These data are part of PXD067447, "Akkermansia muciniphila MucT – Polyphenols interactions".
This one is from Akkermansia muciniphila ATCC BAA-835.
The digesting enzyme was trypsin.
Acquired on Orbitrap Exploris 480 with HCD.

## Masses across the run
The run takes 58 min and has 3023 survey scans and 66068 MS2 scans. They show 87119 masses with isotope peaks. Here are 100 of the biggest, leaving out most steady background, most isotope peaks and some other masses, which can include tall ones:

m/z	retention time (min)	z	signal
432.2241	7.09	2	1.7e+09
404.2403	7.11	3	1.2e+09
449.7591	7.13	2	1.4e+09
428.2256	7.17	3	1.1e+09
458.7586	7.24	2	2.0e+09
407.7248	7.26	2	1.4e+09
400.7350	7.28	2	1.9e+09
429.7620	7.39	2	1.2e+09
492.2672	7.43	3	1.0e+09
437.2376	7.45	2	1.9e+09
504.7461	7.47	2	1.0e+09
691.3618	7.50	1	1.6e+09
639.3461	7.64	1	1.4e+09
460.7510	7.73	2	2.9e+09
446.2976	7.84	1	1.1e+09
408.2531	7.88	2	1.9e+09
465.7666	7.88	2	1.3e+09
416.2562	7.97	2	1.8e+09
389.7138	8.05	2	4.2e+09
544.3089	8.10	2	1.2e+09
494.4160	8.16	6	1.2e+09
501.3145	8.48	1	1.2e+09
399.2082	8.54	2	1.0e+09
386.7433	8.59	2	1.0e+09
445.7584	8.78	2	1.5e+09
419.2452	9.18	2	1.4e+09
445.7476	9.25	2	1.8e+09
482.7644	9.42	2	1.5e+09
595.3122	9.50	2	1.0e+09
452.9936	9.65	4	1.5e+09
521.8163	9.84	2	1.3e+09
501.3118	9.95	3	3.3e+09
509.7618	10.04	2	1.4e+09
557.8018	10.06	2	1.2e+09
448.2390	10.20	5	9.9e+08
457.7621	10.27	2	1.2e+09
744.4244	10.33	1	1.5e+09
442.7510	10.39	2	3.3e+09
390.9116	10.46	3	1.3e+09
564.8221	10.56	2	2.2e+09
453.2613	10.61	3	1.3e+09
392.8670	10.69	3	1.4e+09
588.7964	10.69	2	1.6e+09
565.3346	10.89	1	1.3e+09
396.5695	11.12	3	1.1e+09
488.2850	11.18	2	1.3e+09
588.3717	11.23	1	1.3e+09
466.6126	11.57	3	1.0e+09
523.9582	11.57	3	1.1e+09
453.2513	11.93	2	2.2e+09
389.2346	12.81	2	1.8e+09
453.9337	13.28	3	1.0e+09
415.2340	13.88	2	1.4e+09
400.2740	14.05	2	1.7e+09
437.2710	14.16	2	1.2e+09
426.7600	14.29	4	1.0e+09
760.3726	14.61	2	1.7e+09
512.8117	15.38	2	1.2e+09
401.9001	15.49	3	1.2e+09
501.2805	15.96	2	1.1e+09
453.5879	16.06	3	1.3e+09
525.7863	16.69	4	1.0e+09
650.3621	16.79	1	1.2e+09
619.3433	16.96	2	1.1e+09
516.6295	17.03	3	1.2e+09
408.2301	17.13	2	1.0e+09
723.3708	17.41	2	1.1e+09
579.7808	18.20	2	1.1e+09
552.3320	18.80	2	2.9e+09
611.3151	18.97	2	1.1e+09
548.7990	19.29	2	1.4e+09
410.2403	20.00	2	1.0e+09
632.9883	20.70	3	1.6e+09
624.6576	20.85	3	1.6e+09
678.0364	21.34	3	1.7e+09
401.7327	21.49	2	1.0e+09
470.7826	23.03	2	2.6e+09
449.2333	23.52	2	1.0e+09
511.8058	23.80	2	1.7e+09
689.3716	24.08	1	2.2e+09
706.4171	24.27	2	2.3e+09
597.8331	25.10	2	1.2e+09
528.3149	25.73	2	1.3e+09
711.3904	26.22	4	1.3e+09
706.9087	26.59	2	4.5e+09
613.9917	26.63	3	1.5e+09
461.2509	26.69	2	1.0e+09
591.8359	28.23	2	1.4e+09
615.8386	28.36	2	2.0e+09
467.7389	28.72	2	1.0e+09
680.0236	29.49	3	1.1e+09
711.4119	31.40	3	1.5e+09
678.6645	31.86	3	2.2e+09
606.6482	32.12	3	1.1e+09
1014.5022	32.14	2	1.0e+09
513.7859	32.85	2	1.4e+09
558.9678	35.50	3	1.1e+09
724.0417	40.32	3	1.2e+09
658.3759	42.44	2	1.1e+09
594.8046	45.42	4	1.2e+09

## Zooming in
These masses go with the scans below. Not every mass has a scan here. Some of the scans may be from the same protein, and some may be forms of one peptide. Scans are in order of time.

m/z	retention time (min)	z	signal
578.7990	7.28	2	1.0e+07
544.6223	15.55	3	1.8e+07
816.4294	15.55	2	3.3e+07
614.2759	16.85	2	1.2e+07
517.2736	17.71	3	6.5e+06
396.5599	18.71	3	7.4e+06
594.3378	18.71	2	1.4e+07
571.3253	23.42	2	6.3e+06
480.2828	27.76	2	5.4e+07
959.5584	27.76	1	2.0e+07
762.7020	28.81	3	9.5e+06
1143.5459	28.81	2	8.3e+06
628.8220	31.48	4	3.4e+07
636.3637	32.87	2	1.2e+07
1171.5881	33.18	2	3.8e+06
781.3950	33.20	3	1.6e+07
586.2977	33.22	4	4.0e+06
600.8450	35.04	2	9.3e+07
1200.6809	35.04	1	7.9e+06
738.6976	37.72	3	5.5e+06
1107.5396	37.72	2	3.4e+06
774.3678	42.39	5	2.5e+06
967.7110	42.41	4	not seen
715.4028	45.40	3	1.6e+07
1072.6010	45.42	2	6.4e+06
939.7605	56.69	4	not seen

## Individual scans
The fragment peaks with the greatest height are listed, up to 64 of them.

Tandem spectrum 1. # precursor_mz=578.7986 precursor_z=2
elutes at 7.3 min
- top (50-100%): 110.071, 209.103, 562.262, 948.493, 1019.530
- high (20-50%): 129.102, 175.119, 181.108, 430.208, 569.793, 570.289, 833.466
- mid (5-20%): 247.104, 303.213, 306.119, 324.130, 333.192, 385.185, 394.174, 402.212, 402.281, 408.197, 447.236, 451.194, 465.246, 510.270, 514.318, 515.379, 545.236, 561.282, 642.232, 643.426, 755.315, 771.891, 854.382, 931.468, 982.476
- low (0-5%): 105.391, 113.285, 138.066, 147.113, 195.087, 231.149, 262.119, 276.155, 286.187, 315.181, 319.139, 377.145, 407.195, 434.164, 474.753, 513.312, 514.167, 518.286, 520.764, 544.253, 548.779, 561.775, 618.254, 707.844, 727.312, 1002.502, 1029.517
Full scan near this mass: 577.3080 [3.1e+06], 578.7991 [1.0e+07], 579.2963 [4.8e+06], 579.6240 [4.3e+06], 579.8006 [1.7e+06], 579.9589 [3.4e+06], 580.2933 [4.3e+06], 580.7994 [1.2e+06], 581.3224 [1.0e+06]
Marked peaks: y8 948.493; immonium H 110.071; y9 1019.530; b2 209.103; y1 175.119; y7 833.466; a2 181.108; prec-NH3 2+ 570.289; prec-H2O 2+ 569.793; y9 2+ 510.270; b3 324.130; b3-H2O 306.119; b9 982.476; y8-NH3 931.468; y9-NH3 1002.502; y8 2+ 474.753
What it could be:
1) HADLLDM(ox)VAR (favoured, 75%)
Protein: Pyridoxamine 5'-phosphate oxidase (AMLFYP55_02150, A0A6N2SLS1), if the peptide is right

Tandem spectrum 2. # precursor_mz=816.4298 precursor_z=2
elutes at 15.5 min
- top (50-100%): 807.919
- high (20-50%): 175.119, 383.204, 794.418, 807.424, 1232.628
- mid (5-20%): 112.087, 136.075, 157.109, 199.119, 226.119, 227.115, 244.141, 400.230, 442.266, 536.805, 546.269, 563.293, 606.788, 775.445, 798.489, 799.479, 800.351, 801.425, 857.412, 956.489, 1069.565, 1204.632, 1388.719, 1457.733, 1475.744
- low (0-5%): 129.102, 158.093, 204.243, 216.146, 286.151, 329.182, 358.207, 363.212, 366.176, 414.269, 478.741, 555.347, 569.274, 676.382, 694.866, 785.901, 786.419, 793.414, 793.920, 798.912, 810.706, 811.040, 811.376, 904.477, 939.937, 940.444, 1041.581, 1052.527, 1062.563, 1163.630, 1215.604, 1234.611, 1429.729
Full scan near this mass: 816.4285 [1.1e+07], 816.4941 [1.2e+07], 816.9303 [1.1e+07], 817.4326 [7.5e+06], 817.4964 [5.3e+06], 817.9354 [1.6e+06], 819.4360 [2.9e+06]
Marked peaks: prec-NH3 2+ 807.919; y1 175.119; y3-NH3 383.204; b11 1232.628; prec-H2O 2+ 807.424; b10 1069.565; y12 1388.719; b8 857.412; y1-H2O 157.109; y13 1475.744; b2 244.141; y6 775.445; y3 400.230; b13 1457.733; y4-NH3 546.269; a11 1204.632; b2-NH3 227.115; b9 956.489; internal-PQ 226.119; y4 563.293; immonium Y 136.075; immonium R-NH3 112.087; y9 1062.563; y12 2+ 694.866; y5 676.382; b11-NH3 1215.604; b9 2+ 478.741; b10-NH3 1052.527; y1-NH3 158.093; a2 216.146; y2-NH3 286.151
What it could be:
1) RSPQTGTEVIYPQR (secure, 99%)
Protein: Peptidase S11 D-alanyl-D-alanine carboxypeptidase 1 (Amuc_1480, B2UL29)

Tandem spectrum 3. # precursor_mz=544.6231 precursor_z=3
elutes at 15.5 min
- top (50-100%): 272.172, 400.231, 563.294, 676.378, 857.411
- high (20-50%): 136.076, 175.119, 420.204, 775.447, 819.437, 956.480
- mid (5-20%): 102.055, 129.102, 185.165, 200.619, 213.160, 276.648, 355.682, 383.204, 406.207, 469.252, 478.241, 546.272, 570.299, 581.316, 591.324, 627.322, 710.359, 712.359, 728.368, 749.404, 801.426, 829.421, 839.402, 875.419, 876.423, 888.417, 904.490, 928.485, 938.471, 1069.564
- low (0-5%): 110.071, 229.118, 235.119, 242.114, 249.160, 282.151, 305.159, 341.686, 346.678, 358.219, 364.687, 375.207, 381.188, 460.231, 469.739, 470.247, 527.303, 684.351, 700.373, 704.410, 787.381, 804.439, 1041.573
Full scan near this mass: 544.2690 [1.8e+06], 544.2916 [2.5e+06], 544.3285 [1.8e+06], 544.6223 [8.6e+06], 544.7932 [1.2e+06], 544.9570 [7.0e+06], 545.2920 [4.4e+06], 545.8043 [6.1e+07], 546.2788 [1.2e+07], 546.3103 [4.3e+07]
Same neutral mass as scan 2, in a different charge state and at about the same time. Shared peaks include scan 2's b8, b9, b10, y1, y3, y4, y5 and y6.
Marked peaks: y4 563.294; y5 676.378; y3 400.231; b8 857.411; y6 775.447; b9 956.480; b8-H2O 2+ 420.204; immonium Y 136.076; y1 175.119; b4 469.252; b6 627.322; internal-VI-CO 185.165; y7 904.490; b7 728.368; b7-H2O 710.359; y3-NH3 383.204; immonium E 102.055; y4-NH3 546.272; b8-H2O 839.402; a8 829.421; b5 570.299; internal-VI 213.160; b9-H2O 938.471; b10 1069.564; b7-H2O 2+ 355.682; y3 2+ 200.619; a9 928.485; b5-H2O 2+ 276.648; b6-H2O 2+ 305.159; internal-EV 229.118; y4 2+ 282.151; b7 2+ 364.687; a7 700.373; b9-H2O 2+ 469.739; a10 1041.573
What it could be:
1) RSPQTGTEVIYPQR (secure, 99%)
Protein: Peptidase S11 D-alanyl-D-alanine carboxypeptidase 1 (Amuc_1480, B2UL29)

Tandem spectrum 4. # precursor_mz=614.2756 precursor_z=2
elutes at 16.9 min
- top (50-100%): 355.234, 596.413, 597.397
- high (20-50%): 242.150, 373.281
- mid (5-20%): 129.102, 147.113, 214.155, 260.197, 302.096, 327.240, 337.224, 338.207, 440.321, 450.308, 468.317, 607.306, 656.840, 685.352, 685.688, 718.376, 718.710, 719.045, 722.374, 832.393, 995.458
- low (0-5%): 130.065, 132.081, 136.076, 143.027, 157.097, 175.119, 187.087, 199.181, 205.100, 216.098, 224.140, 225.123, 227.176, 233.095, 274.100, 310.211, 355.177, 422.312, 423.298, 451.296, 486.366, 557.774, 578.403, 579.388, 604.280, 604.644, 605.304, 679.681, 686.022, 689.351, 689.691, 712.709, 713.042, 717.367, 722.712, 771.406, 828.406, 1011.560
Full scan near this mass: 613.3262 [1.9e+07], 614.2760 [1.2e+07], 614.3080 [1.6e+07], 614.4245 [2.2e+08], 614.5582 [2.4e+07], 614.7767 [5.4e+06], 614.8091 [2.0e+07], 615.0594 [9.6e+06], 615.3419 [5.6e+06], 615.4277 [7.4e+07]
Marked peaks: y8 995.458; y7 832.393; a2 205.100; y5 604.280; y6 717.367; b2 233.095; immonium Y 136.076; y1 175.119
What it could be:
1) TMYDISNNNR (probable, 90%)
Protein: Peptidase S11 D-alanyl-D-alanine carboxypeptidase 1 (Amuc_1480, B2UL29)

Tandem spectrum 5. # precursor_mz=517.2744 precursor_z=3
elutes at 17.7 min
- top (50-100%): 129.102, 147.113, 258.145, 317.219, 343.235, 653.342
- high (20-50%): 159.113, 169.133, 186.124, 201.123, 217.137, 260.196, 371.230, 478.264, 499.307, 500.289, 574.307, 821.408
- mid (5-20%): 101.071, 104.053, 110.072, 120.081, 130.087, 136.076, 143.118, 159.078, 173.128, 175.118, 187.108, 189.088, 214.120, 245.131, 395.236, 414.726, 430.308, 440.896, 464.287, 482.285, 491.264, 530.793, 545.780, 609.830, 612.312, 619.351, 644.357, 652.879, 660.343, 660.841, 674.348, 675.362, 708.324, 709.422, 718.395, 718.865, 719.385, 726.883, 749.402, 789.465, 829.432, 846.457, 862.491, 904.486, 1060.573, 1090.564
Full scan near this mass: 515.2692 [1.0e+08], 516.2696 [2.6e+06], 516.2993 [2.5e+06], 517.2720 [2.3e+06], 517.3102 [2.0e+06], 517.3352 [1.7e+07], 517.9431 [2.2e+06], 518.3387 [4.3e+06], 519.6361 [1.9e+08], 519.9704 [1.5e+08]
Marked peaks: y14 2+ 653.342; a2 217.137; y12 2+ 574.307; y13 2+ 609.830; y9 904.486; y1 175.118; y15 2+ 718.865; y11 2+ 530.793; y5 491.264; y6 619.351; y8 789.465; y8 2+ 395.236; b2 245.131; immonium M 104.053; y11 1060.573
What it could be:
1) LMSASGVDGIKAGTSR (secure, 99%)
Protein: Peptidase S11 D-alanyl-D-alanine carboxypeptidase 1 (Amuc_1480, B2UL29)

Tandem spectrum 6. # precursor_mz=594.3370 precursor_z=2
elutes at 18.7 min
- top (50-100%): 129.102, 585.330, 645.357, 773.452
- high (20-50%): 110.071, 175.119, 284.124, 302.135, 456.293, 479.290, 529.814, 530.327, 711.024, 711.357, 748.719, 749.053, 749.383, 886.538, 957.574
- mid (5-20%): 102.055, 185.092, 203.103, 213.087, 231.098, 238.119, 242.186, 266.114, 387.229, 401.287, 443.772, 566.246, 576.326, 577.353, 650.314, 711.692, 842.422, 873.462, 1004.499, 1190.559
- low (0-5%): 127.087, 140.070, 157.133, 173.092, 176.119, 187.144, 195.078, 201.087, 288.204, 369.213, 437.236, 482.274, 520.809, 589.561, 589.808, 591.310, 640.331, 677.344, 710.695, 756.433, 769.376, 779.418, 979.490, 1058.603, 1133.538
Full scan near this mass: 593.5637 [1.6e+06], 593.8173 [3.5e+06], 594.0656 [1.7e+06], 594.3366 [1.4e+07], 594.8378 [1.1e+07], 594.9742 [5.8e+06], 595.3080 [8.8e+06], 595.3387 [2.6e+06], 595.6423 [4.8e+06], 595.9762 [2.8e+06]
Marked peaks: prec-H2O 2+ 585.330; y6 773.452; y5 645.357; y7 886.538; y8 957.574; y4 530.327; y9 2+ 529.814; b3-H2O 284.124; y8 2+ 479.290; y1 175.119; b3 302.135; y6 2+ 387.229; b2-H2O 213.087; y7 2+ 443.772; a2 203.103; y3 401.287; b2 231.098; a1 102.055; internal-LK 242.186; b6-H2O 640.331; y2 288.204; y6-NH3 756.433; internal-TA 173.092; b7-H2O 769.376; y9-H2O 2+ 520.809
What it could be:
1) ETALKDEIIR (secure, 99%)
Protein: Uncharacterized protein (Amuc_1274, B2URL4)
Likely co-fragmented peptide: VWYRQAAEEGHPLAR/3 at m/z 594.97, with y4 456.293; y7 779.418; y9 979.490; b8 1004.499; b9 1133.538; b10 1190.559

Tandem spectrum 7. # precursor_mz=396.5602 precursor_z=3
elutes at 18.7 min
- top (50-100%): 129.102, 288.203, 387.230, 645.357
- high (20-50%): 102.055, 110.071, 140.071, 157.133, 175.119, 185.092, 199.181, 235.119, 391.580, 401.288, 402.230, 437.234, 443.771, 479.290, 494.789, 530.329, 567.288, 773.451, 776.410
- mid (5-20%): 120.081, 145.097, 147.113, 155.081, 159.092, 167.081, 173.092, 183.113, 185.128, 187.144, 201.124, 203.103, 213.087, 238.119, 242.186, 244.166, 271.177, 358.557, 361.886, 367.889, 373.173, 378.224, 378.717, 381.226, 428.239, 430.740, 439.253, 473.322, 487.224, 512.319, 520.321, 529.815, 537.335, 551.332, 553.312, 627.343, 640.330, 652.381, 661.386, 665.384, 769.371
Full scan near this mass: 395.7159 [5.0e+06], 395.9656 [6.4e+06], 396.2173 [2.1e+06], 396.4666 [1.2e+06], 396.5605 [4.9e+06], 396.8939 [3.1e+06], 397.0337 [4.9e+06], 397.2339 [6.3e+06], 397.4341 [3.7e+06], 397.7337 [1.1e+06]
Same neutral mass as scan 6, at another charge and at about the same time. The peaks in common include that scan's y3, y4, y5, y6, y6 2+, y7 2+, y8 2+ and y9 2+.
Marked peaks: y5 645.357; y2 288.203; y6 2+ 387.230; y6 773.451; y8 2+ 479.290; y3 401.288; y1 175.119; y4 530.329; a1 102.055; internal-AL-CO 157.133; y7 2+ 443.771; b2-H2O 213.087; y6-NH3 2+ 378.717; b6-H2O 640.330; b7-H2O 769.371; internal-TA 173.092; y4-H2O 512.319; internal-TA-CO 145.097; y5-H2O 627.343; y9 2+ 529.815; internal-KDE 373.173; internal-TA-H2O 155.081; y6-H2O 2+ 378.224; internal-LK 242.186; internal-AL 185.128; y2-NH3 271.177; a2 203.103
What it could be:
1) ETALKDEIIR (secure, 99%)
Protein: Uncharacterized protein (Amuc_1274, B2URL4)

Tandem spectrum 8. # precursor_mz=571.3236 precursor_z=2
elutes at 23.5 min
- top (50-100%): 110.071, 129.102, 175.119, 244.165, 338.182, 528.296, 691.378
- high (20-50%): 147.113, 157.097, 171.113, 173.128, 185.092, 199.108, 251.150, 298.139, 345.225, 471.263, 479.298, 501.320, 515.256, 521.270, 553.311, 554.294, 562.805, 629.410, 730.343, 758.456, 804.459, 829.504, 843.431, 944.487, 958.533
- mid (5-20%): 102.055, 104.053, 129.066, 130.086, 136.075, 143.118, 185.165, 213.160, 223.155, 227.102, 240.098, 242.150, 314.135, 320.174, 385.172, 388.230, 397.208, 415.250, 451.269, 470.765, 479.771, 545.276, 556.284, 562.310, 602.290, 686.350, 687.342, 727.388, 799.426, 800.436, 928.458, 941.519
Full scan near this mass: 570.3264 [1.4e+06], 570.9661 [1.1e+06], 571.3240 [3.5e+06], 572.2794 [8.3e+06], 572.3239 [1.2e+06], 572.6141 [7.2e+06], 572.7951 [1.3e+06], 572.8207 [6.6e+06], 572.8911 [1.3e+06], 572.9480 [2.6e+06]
Marked peaks: y1-H2O 129.102; y6 691.378; b3 338.182; immonium H 110.071; y8 2+ 471.263; prec-NH3 2+ 562.805; y7 804.459; y1 147.113; a2 173.128; y4 479.298; b4 451.269; y8 941.519; internal-PDFGK 545.276; y1-NH3 130.086; b3-H2O 320.174
What it could be:
1) SLHLPDFGKK (secure, 99%)
Protein: Uncharacterized protein (Amuc_1274, B2URL4)

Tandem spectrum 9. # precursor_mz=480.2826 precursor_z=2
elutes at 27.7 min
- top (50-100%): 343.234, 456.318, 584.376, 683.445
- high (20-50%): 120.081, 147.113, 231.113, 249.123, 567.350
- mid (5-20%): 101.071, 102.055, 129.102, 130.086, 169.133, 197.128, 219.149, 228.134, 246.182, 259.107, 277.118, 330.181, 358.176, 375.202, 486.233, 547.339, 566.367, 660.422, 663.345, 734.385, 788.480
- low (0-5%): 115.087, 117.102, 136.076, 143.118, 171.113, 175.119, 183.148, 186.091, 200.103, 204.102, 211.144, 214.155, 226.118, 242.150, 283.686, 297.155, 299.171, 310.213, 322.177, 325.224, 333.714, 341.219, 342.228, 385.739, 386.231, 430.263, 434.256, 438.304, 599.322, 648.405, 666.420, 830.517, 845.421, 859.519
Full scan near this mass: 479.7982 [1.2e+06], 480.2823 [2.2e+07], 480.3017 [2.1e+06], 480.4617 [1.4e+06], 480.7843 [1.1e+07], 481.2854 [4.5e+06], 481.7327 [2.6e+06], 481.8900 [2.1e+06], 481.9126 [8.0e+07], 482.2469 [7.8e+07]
Marked peaks: y3 343.234; y6 683.445; y5 584.376; y4 456.318; a2 249.123; y5-NH3 567.350; y1 147.113; immonium F 120.081; internal-VQ 228.134; b3-H2O 358.176; immonium Q 101.071; internal-PV 197.128; b2 277.118; b2-H2O 259.107; y1-H2O 129.102; internal-PV-CO 169.133; y1-NH3 130.086; internal-FVQ 375.202; b4-H2O 486.233; y2 246.182; a1 102.055; internal-LP 211.144; y6 2+ 342.228; y6-NH3 666.420; y7 830.517; internal-QL-CO 214.155; b5-H2O 599.322; internal-LPV 310.213; internal-QL 242.150; y3-H2O 325.224; internal-VQL 341.219; y6-NH3 2+ 333.714; internal-LP-CO 183.148; y4-H2O 438.304
What it could be:
1) EFVQLPVK (secure, 99%)
Protein: Peptidase S11 D-alanyl-D-alanine carboxypeptidase 1 (Amuc_1480, B2UL29)

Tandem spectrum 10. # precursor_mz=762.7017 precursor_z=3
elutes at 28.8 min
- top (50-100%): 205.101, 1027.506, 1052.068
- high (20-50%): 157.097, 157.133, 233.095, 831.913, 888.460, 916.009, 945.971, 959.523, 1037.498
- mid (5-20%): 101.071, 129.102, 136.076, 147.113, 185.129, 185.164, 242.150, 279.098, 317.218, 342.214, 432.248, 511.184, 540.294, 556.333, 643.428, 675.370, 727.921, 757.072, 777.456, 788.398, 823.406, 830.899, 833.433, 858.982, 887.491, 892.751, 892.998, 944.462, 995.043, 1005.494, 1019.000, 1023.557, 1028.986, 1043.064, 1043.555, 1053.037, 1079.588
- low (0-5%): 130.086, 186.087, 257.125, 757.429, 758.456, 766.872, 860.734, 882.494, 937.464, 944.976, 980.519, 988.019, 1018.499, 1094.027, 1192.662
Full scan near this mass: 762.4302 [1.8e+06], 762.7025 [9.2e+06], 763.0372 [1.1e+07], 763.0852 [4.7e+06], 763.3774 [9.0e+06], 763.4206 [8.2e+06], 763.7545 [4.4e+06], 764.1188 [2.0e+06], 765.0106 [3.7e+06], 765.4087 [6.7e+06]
Marked peaks: y19 2+ 1027.506; a2 205.101; y16 2+ 831.913; y18 2+ 945.971; b2 233.095; y17 2+ 888.460; immonium Y 136.076; y1-H2O 129.102; y3 317.218; y1 147.113; y9 833.433; y19-NH3 2+ 1019.000; y15 2+ 788.398; b4 511.184; y7 675.370; y16-NH3 2+ 823.406; y4 432.248; y1-NH3 130.086; y19-H2O 2+ 1018.499; y18-NH3 2+ 937.464
What it could be:
1) TMYDISNNNRLMSASGVDGIK (secure, 99%)
Protein: Peptidase S11 D-alanyl-D-alanine carboxypeptidase 1 (Amuc_1480, B2UL29)

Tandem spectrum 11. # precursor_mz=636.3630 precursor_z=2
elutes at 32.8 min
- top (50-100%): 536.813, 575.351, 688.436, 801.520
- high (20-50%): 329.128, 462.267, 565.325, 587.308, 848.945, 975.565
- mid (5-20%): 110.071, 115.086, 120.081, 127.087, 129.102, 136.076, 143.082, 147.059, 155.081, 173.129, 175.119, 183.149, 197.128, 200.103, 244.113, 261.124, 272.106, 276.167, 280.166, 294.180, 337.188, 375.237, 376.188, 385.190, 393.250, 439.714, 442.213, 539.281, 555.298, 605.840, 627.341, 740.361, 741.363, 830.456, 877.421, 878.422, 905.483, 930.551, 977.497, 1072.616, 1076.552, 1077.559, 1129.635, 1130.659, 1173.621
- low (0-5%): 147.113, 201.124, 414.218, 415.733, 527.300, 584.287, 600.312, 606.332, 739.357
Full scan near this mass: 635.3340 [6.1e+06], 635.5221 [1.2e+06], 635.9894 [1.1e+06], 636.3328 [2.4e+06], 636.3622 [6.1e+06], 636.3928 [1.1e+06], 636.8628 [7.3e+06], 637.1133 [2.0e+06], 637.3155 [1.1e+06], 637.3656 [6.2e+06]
Marked peaks: y6 688.436; y9 2+ 536.813; y5 575.351; y7 801.520; y4 462.267; y8 975.565; internal-GPC(pam) 329.128; y10 2+ 565.325; y10 1129.635; y9 1072.616; y1 175.119; internal-PC(pam) 272.106; b2 143.082; a2 115.086; internal-GP-CO 127.087; internal-GPC(pam)L 442.213; y3 375.237; internal-GP 155.081; y2 276.167; internal-LS-CO 173.129; internal-PC(pam)L 385.190; b3 200.103; internal-PC(pam)-CO 244.113; b6 584.287; internal-LS 201.124
What it could be:
1) AAGPC(pam)LLLSVTR (probable, 90%)
Protein: Peptidase S11 D-alanyl-D-alanine carboxypeptidase 1 (Amuc_1480, B2UL29)

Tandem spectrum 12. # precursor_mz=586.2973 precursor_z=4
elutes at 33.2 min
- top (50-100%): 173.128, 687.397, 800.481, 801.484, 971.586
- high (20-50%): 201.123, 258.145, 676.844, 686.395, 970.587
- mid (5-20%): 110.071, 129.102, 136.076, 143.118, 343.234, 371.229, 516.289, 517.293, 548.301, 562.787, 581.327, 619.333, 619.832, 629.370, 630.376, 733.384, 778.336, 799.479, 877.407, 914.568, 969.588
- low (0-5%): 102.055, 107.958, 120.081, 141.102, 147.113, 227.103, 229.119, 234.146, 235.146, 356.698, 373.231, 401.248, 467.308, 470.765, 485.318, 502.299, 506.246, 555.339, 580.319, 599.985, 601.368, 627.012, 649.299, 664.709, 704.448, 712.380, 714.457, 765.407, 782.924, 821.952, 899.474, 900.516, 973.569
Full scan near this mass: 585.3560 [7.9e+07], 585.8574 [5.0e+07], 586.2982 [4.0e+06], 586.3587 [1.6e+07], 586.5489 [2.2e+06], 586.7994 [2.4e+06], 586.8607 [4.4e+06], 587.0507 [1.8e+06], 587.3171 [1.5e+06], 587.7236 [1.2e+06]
Marked peaks: y12 2+ 676.844; y13 2+ 733.384; b8 778.336; b9 877.407; y1-H2O 129.102; y11 2+ isotope 619.832; y11 2+ 619.333; y10 2+ 562.787; immonium Y 136.076; b3-H2O 2+ 120.081; immonium E 102.055; y14 2+ 782.924; y9 2+ 506.246; y1 147.113; b7 649.299; y2 234.146
What it could be:
1) KAGYGDGEVLDLIDRTAGYNSK (probable, 90%)
Protein: Uncharacterized protein (Amuc_1274, B2URL4)
Likely co-fragmented peptide: TVGIIGLGNIGR/2 at m/z 585.35, with b2 201.123; b3 258.145; b4 371.229; y5 516.289; y6 629.370; y7 686.395; y8 799.479; y10 969.588

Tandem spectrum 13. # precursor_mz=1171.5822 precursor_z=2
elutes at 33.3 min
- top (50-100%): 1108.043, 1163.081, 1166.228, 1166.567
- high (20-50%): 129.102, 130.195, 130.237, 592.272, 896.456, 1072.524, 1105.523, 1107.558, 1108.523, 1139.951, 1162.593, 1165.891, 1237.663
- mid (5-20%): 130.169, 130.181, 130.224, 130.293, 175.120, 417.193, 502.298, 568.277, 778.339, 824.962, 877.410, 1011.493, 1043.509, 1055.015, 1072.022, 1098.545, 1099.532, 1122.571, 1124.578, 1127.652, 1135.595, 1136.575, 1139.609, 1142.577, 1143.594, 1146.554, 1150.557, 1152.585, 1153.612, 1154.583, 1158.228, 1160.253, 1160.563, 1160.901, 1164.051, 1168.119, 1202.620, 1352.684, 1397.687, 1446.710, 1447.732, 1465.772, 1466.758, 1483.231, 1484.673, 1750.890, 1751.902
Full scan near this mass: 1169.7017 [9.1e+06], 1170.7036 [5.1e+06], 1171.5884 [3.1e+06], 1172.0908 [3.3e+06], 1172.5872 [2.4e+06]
Marked peaks: prec-NH3 2+ 1163.081; prec-H2O 2+ 1162.593; b6 592.272; y20 2+ isotope 1072.524; y21 2+ 1107.558; b11 1105.523; y1-H2O 129.102; y8 896.456; y11 1237.663; y20 2+ 1072.022; b20 2+ 1055.015; y16 isotope 1751.902; b14 1446.710; y12 1352.684; y9 1011.493; y16 1750.890; y5 568.277; b9 877.410; b8 778.339; b21 2+ 1098.545; y13 1465.772; y13-H2O 1447.732; y19 2+ 1043.509; y10 1124.578
What it could be:
1) KAGYGDGEVLDLIDRTAGYNSK (secure, 99%)
Protein: Uncharacterized protein (Amuc_1274, B2URL4)

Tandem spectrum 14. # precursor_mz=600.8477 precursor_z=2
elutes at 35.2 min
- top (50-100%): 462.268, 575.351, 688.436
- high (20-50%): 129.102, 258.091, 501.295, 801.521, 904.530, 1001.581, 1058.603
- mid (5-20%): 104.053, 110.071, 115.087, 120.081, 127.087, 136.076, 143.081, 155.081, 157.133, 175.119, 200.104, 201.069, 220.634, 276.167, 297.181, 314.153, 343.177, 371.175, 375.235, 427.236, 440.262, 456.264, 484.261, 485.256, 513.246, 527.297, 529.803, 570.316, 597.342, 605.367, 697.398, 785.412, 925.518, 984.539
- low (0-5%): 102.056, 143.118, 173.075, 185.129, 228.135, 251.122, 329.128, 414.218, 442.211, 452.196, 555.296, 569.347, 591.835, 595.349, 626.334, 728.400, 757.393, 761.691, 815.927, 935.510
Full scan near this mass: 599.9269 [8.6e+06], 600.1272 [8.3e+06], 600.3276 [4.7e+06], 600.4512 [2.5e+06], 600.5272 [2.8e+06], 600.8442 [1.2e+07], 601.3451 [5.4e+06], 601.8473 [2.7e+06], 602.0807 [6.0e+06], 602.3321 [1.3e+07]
Compared with scan 11, the neutral mass is about 71.03 Da lighter. Shared peaks include scan 11's b3, y1, y2, y3, y4, y5, y6 and y7. Shifted by that mass, divided by the ion's charge: that scan's b6 to 513.246, y8 to 904.530, y9 to 1001.581, y9 2+ to 501.295, y10 to 1058.603.
Marked peaks: y5 575.351; y6 688.436; y4 462.268; y8 904.530; y9 2+ 501.295; y7 801.521; y10 1058.603; y9 1001.581; internal-GPC 258.091; b2 143.081; a2 115.087; internal-GPCL 371.175; y1 175.119; internal-PC 201.069; internal-PCL 314.153; y3 375.235; y2 276.167; internal-GP-CO 127.087; internal-GP 155.081; y10 2+ 529.803; a6 485.256; internal-PCLL 427.236; b6 513.246; b3 200.104; b10 925.518; prec-H2O 2+ 591.835; internal-PC-CO 173.075; b7 626.334; internal-AGPC 329.128
What it could be:
1) AAGPCLLLSVTR (probable, 90%)
Protein: Peptidase S11 D-alanyl-D-alanine carboxypeptidase 1 (Amuc_1480, B2UL29)

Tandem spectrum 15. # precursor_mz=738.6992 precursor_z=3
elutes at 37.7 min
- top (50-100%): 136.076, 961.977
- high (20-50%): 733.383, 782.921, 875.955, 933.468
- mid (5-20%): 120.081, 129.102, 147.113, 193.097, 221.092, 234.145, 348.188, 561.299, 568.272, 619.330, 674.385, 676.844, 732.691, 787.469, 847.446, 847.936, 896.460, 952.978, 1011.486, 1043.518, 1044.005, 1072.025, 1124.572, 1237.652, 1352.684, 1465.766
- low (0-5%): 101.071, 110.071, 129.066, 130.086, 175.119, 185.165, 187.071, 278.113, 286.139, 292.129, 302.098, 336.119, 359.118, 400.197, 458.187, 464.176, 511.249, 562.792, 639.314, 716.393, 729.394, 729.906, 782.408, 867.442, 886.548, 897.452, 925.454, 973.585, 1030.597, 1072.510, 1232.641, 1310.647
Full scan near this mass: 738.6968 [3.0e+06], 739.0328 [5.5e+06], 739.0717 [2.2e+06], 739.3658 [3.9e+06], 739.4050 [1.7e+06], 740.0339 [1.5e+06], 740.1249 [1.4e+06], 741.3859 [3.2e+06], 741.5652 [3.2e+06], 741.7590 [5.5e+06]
Relative to scan 13, this peptide measures about 128.07 Da lighter. The peaks in common include that scan's y8, y9, y10, y11, y12, y13, y19 2+ and y20 2+.
Marked peaks: immonium Y 136.076; y18 2+ 961.977; y16 2+ 875.955; y14 2+ 782.921; y13 2+ 733.383; y17 2+ 933.468; y1-H2O 129.102; internal-GY-CO 193.097; y12 2+ 676.844; y11 2+ 619.330; y15 2+ 847.446; y12 1352.684; y2 234.145; y8 896.460; internal-GY 221.092; y19 2+ 1043.518; y18-H2O 2+ 952.978; y9 1011.486; y5 568.272; prec-H2O 3+ 732.691; y3 348.188; y13 1465.766; y11 1237.652; y20 2+ 1072.025; y10 1124.572; y1 147.113; b3 292.129; internal-YGD 336.119; b2 129.066; b11-H2O 1072.510; a2 101.071; y6 639.314; internal-YN 278.113; internal-GEV 286.139; internal-GDGE 359.118; b5 464.176; internal-DGE 302.098; y4 511.249; y16-NH3 2+ 867.442; internal-GE 187.071; y10 2+ 562.792; y1-NH3 130.086
What it could be:
1) AGYGDGEVLDLIDRTAGYNSK (secure, 99%)
Protein: Uncharacterized protein (Amuc_1274, B2URL4)

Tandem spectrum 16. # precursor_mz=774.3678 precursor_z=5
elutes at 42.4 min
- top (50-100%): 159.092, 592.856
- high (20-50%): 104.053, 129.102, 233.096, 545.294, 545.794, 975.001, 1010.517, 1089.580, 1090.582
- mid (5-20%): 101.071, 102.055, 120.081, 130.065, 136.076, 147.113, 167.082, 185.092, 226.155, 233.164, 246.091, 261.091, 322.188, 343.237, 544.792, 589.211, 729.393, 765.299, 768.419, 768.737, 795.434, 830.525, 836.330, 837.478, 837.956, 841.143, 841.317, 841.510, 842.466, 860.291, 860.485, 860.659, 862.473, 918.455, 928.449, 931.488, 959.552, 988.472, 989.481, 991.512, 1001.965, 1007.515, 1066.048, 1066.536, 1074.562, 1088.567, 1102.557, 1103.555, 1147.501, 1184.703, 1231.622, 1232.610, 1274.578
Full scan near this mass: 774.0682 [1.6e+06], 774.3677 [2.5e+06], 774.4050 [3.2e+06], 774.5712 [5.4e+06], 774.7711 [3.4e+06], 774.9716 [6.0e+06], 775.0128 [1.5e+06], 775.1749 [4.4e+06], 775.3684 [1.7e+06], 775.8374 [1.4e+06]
Compared with scan 9, this peptide measures about 2908.25 Da heavier. Recurring here: scan 9's y1, y3 and y7.
Marked peaks: y10 2+ 592.856; immonium W 159.092; y18 2+ 1010.517; y1-H2O 129.102; y17 2+ 975.001; immonium M 104.053; a2 233.096; y3 343.237; a1 102.055; y8 959.552; b2 261.091; y16 2+ 931.488; y10 1184.703; immonium F 120.081; y1 147.113; immonium Q 101.071; internal-PK 226.155; y19 2+ 1074.562; y7 830.525; b5-H2O 589.211; y19-NH3 2+ 1066.048; internal-MN 246.091; internal-PKEFVQ 729.393
What it could be:
1) EMMNTGWRVWENWQASGMDMKDPKEFVQLPVK (probable, 90%)
Protein: Peptidase S11 D-alanyl-D-alanine carboxypeptidase 1 (Amuc_1480, B2UL29)

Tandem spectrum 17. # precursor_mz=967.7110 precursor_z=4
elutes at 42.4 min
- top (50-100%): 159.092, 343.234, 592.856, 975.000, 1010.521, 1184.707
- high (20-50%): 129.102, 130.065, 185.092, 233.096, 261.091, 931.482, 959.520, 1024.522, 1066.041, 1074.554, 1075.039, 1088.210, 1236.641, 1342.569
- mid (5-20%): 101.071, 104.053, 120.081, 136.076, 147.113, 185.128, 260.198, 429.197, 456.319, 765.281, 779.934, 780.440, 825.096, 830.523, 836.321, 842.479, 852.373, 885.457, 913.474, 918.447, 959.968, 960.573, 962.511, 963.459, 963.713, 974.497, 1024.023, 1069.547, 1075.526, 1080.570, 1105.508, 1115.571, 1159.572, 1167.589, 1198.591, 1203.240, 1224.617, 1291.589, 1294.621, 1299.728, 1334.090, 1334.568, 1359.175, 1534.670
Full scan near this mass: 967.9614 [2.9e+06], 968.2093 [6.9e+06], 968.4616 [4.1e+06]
Same neutral mass as scan 16, at another charge and at about the same time. Shared peaks include that scan's y3, y7, y10, y10 2+, y16 2+, y17 2+, y18 2+ and y19 2+.
Marked peaks: y10 2+ 592.856; y18 2+ 1010.521; y17 2+ 975.000; immonium W 159.092; y3 343.234; y10 1184.707; a2 233.096; y1-H2O 129.102; b2 261.091; y19 2+ 1074.554; y19-NH3 2+ 1066.041; y16 2+ 931.482; b22 2+ 1342.569; y13 2+ isotope 780.440; y30 3+ 1203.240; y29 3+ 1159.572; y13 2+ 779.934; immonium M 104.053; y20 2+ 1167.589; y1 147.113; y4 456.319; y11 1299.728; prec-NH3 4+ isotope 963.713; b12 1534.670; y7 830.523; prec-NH3 4+ 963.459; b9 1105.508; immonium Q 101.071; b10 1291.589; y21 2+ 1224.617; b13-NH3 2+ 852.373; immonium F 120.081
What it could be:
1) EMMNTGWRVWENWQASGMDMKDPKEFVQLPVK (secure, 99%)
Protein: Peptidase S11 D-alanyl-D-alanine carboxypeptidase 1 (Amuc_1480, B2UL29)

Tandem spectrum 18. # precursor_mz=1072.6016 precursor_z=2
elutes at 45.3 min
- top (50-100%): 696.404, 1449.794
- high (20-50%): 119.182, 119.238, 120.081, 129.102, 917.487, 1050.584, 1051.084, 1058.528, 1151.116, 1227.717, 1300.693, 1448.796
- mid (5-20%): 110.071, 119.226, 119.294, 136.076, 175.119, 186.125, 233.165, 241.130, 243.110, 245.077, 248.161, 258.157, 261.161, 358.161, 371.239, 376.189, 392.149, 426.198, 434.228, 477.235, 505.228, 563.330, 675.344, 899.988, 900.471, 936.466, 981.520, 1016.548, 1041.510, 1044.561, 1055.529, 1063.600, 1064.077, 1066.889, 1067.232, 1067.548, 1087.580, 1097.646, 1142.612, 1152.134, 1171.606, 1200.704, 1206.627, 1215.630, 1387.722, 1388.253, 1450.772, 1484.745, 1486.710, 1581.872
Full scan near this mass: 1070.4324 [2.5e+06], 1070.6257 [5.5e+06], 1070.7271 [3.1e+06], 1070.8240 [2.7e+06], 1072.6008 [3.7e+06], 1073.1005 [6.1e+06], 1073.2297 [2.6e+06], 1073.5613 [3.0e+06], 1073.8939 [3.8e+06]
Marked peaks: b6 696.404; y13 isotope 1449.794; y13 1448.796; y8 917.487; b11 1227.717; immonium F 120.081; prec-NH3 2+ 1064.077; y1 175.119; y5 563.330; b16 2+ 900.471; b2-NH3 241.130; y10 1087.580; prec-H2O 2+ 1063.600; y9 1016.548; internal-PQEA 426.198; b3 371.239; internal-LDTF 477.235; b2 258.157; y6-NH3 675.344; b14 1581.872
What it could be:
1) TRLPLDTFIAVPQEAFGLR (secure, 99%)
Protein: Peptidase S11 D-alanyl-D-alanine carboxypeptidase 1 (Amuc_1480, B2UL29)

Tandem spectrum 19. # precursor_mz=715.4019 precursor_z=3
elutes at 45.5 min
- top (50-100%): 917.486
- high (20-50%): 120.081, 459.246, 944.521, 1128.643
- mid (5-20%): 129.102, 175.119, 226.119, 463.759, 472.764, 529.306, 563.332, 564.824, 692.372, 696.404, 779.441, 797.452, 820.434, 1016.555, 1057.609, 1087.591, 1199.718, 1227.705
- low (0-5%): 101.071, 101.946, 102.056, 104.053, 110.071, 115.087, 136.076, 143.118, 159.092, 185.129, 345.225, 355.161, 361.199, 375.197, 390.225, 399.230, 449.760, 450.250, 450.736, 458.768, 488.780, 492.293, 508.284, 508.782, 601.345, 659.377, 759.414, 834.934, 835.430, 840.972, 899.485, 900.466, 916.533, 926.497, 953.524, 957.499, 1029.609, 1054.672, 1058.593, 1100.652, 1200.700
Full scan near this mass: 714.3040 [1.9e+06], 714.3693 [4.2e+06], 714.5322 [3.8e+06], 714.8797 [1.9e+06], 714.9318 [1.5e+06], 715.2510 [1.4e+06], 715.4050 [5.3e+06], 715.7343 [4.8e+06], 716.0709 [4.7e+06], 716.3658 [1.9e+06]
Same neutral mass as scan 18, in a different charge state and at about the same time. Shared peaks include scan 18's b6, b11, y1, y5, y8, y9 and y10.
Marked peaks: y8 917.486; b8 944.521; y8 2+ 459.246; b10 1128.643; immonium F 120.081; b7 797.452; y10 1087.591; y6 692.372; b11 1227.705; b8 2+ 472.764; b8-H2O 2+ 463.759; y9 1016.555; b9 2+ 529.306; b6 696.404; a11 1199.718; y7 820.434; internal-PQ 226.119; b7-H2O 779.441; y5 563.332; b9 1057.609; y1 175.119; b10 2+ 564.824; b7 2+ 399.230; y8-NH3 900.466; y8-NH3 2+ 450.736; immonium E 102.056; a10 1100.652; immonium Q 101.071; y4 492.293; b7-H2O 2+ 390.225; internal-PQE 355.161; y9 2+ 508.782; internal-IA 185.129; a9 1029.609; y3 345.225
What it could be:
1) TRLPLDTFIAVPQEAFGLR (secure, 99%)
Protein: Peptidase S11 D-alanyl-D-alanine carboxypeptidase 1 (Amuc_1480, B2UL29)

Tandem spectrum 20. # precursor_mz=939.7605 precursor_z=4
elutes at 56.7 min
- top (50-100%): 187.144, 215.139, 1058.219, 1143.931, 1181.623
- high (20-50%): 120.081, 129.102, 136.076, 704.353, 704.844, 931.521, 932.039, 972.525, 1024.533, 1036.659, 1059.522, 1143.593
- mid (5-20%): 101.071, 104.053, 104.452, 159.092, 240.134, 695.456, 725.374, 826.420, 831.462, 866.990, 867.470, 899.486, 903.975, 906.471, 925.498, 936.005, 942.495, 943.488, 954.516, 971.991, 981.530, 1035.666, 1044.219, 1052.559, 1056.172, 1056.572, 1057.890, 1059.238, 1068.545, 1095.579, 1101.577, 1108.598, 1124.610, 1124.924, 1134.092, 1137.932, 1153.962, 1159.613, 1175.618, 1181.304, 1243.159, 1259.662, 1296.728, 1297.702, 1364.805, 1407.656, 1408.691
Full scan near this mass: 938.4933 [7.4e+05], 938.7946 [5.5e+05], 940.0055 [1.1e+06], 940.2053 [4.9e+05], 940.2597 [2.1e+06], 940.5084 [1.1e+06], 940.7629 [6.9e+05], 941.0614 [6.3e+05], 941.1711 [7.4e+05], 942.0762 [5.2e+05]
Marked peaks: nothing assigned
What it could be: no reliable match

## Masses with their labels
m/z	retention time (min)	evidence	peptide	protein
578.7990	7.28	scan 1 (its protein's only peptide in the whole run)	HADLLDM(ox)VAR (uncertain)	Pyridoxamine 5'-phosphate oxidase (A0A6N2SLS1), if the peptide is right (rests on one peptide)
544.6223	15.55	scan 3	RSPQTGTEVIYPQR	Peptidase S11 D-alanyl-D-alanine carboxypeptidase 1 (B2UL29)
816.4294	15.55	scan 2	RSPQTGTEVIYPQR	Peptidase S11 D-alanyl-D-alanine carboxypeptidase 1 (B2UL29)
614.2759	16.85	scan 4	TMYDISNNNR	Peptidase S11 D-alanyl-D-alanine carboxypeptidase 1 (B2UL29)
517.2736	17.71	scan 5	LMSASGVDGIKAGTSR	Peptidase S11 D-alanyl-D-alanine carboxypeptidase 1 (B2UL29)
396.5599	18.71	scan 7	ETALKDEIIR	Uncharacterized protein (B2URL4)
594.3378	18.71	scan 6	ETALKDEIIR	Uncharacterized protein (B2URL4)
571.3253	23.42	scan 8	SLHLPDFGKK	Uncharacterized protein (B2URL4)
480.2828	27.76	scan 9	EFVQLPVK	Peptidase S11 D-alanyl-D-alanine carboxypeptidase 1 (B2UL29)
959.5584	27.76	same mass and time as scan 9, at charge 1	EFVQLPVK	Peptidase S11 D-alanyl-D-alanine carboxypeptidase 1 (B2UL29)
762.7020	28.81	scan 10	TMYDISNNNRLMSASGVDGIK	Peptidase S11 D-alanyl-D-alanine carboxypeptidase 1 (B2UL29)
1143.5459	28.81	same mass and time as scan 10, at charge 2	TMYDISNNNRLMSASGVDGIK	Peptidase S11 D-alanyl-D-alanine carboxypeptidase 1 (B2UL29)
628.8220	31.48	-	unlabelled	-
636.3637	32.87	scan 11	AAGPC(pam)LLLSVTR	Peptidase S11 D-alanyl-D-alanine carboxypeptidase 1 (B2UL29)
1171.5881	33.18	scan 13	KAGYGDGEVLDLIDRTAGYNSK	Uncharacterized protein (B2URL4)
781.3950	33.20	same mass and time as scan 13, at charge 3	KAGYGDGEVLDLIDRTAGYNSK	Uncharacterized protein (B2URL4)
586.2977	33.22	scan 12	KAGYGDGEVLDLIDRTAGYNSK	Uncharacterized protein (B2URL4)
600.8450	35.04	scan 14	AAGPCLLLSVTR	Peptidase S11 D-alanyl-D-alanine carboxypeptidase 1 (B2UL29)
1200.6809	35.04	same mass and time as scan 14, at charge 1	AAGPCLLLSVTR	Peptidase S11 D-alanyl-D-alanine carboxypeptidase 1 (B2UL29)
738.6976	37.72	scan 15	AGYGDGEVLDLIDRTAGYNSK	Uncharacterized protein (B2URL4)
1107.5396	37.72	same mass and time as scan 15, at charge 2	AGYGDGEVLDLIDRTAGYNSK	Uncharacterized protein (B2URL4)
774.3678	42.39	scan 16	EMMNTGWRVWENWQASGMDMKDPKEFVQLPVK	Peptidase S11 D-alanyl-D-alanine carboxypeptidase 1 (B2UL29)
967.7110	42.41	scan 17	EMMNTGWRVWENWQASGMDMKDPKEFVQLPVK	Peptidase S11 D-alanyl-D-alanine carboxypeptidase 1 (B2UL29)
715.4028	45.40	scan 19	TRLPLDTFIAVPQEAFGLR	Peptidase S11 D-alanyl-D-alanine carboxypeptidase 1 (B2UL29)
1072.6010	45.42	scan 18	TRLPLDTFIAVPQEAFGLR	Peptidase S11 D-alanyl-D-alanine carboxypeptidase 1 (B2UL29)
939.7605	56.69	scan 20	unlabelled	-

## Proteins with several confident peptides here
- Scans 2, 3, 4, 5, 9, 10, 11, 14, 16, 17, 18 and 19: 8 peptides of Peptidase S11 D-alanyl-D-alanine carboxypeptidase 1 (Amuc_1480, B2UL29). These scans cover residues 68-86, 213-250, 256-269 and 286-317 of its 323 residues.
- Scans 6, 7, 8, 12, 13 and 15: 4 peptides of Uncharacterized protein (Amuc_1274, B2URL4). These scans cover residues 169-188 and 258-279 of its 303 residues.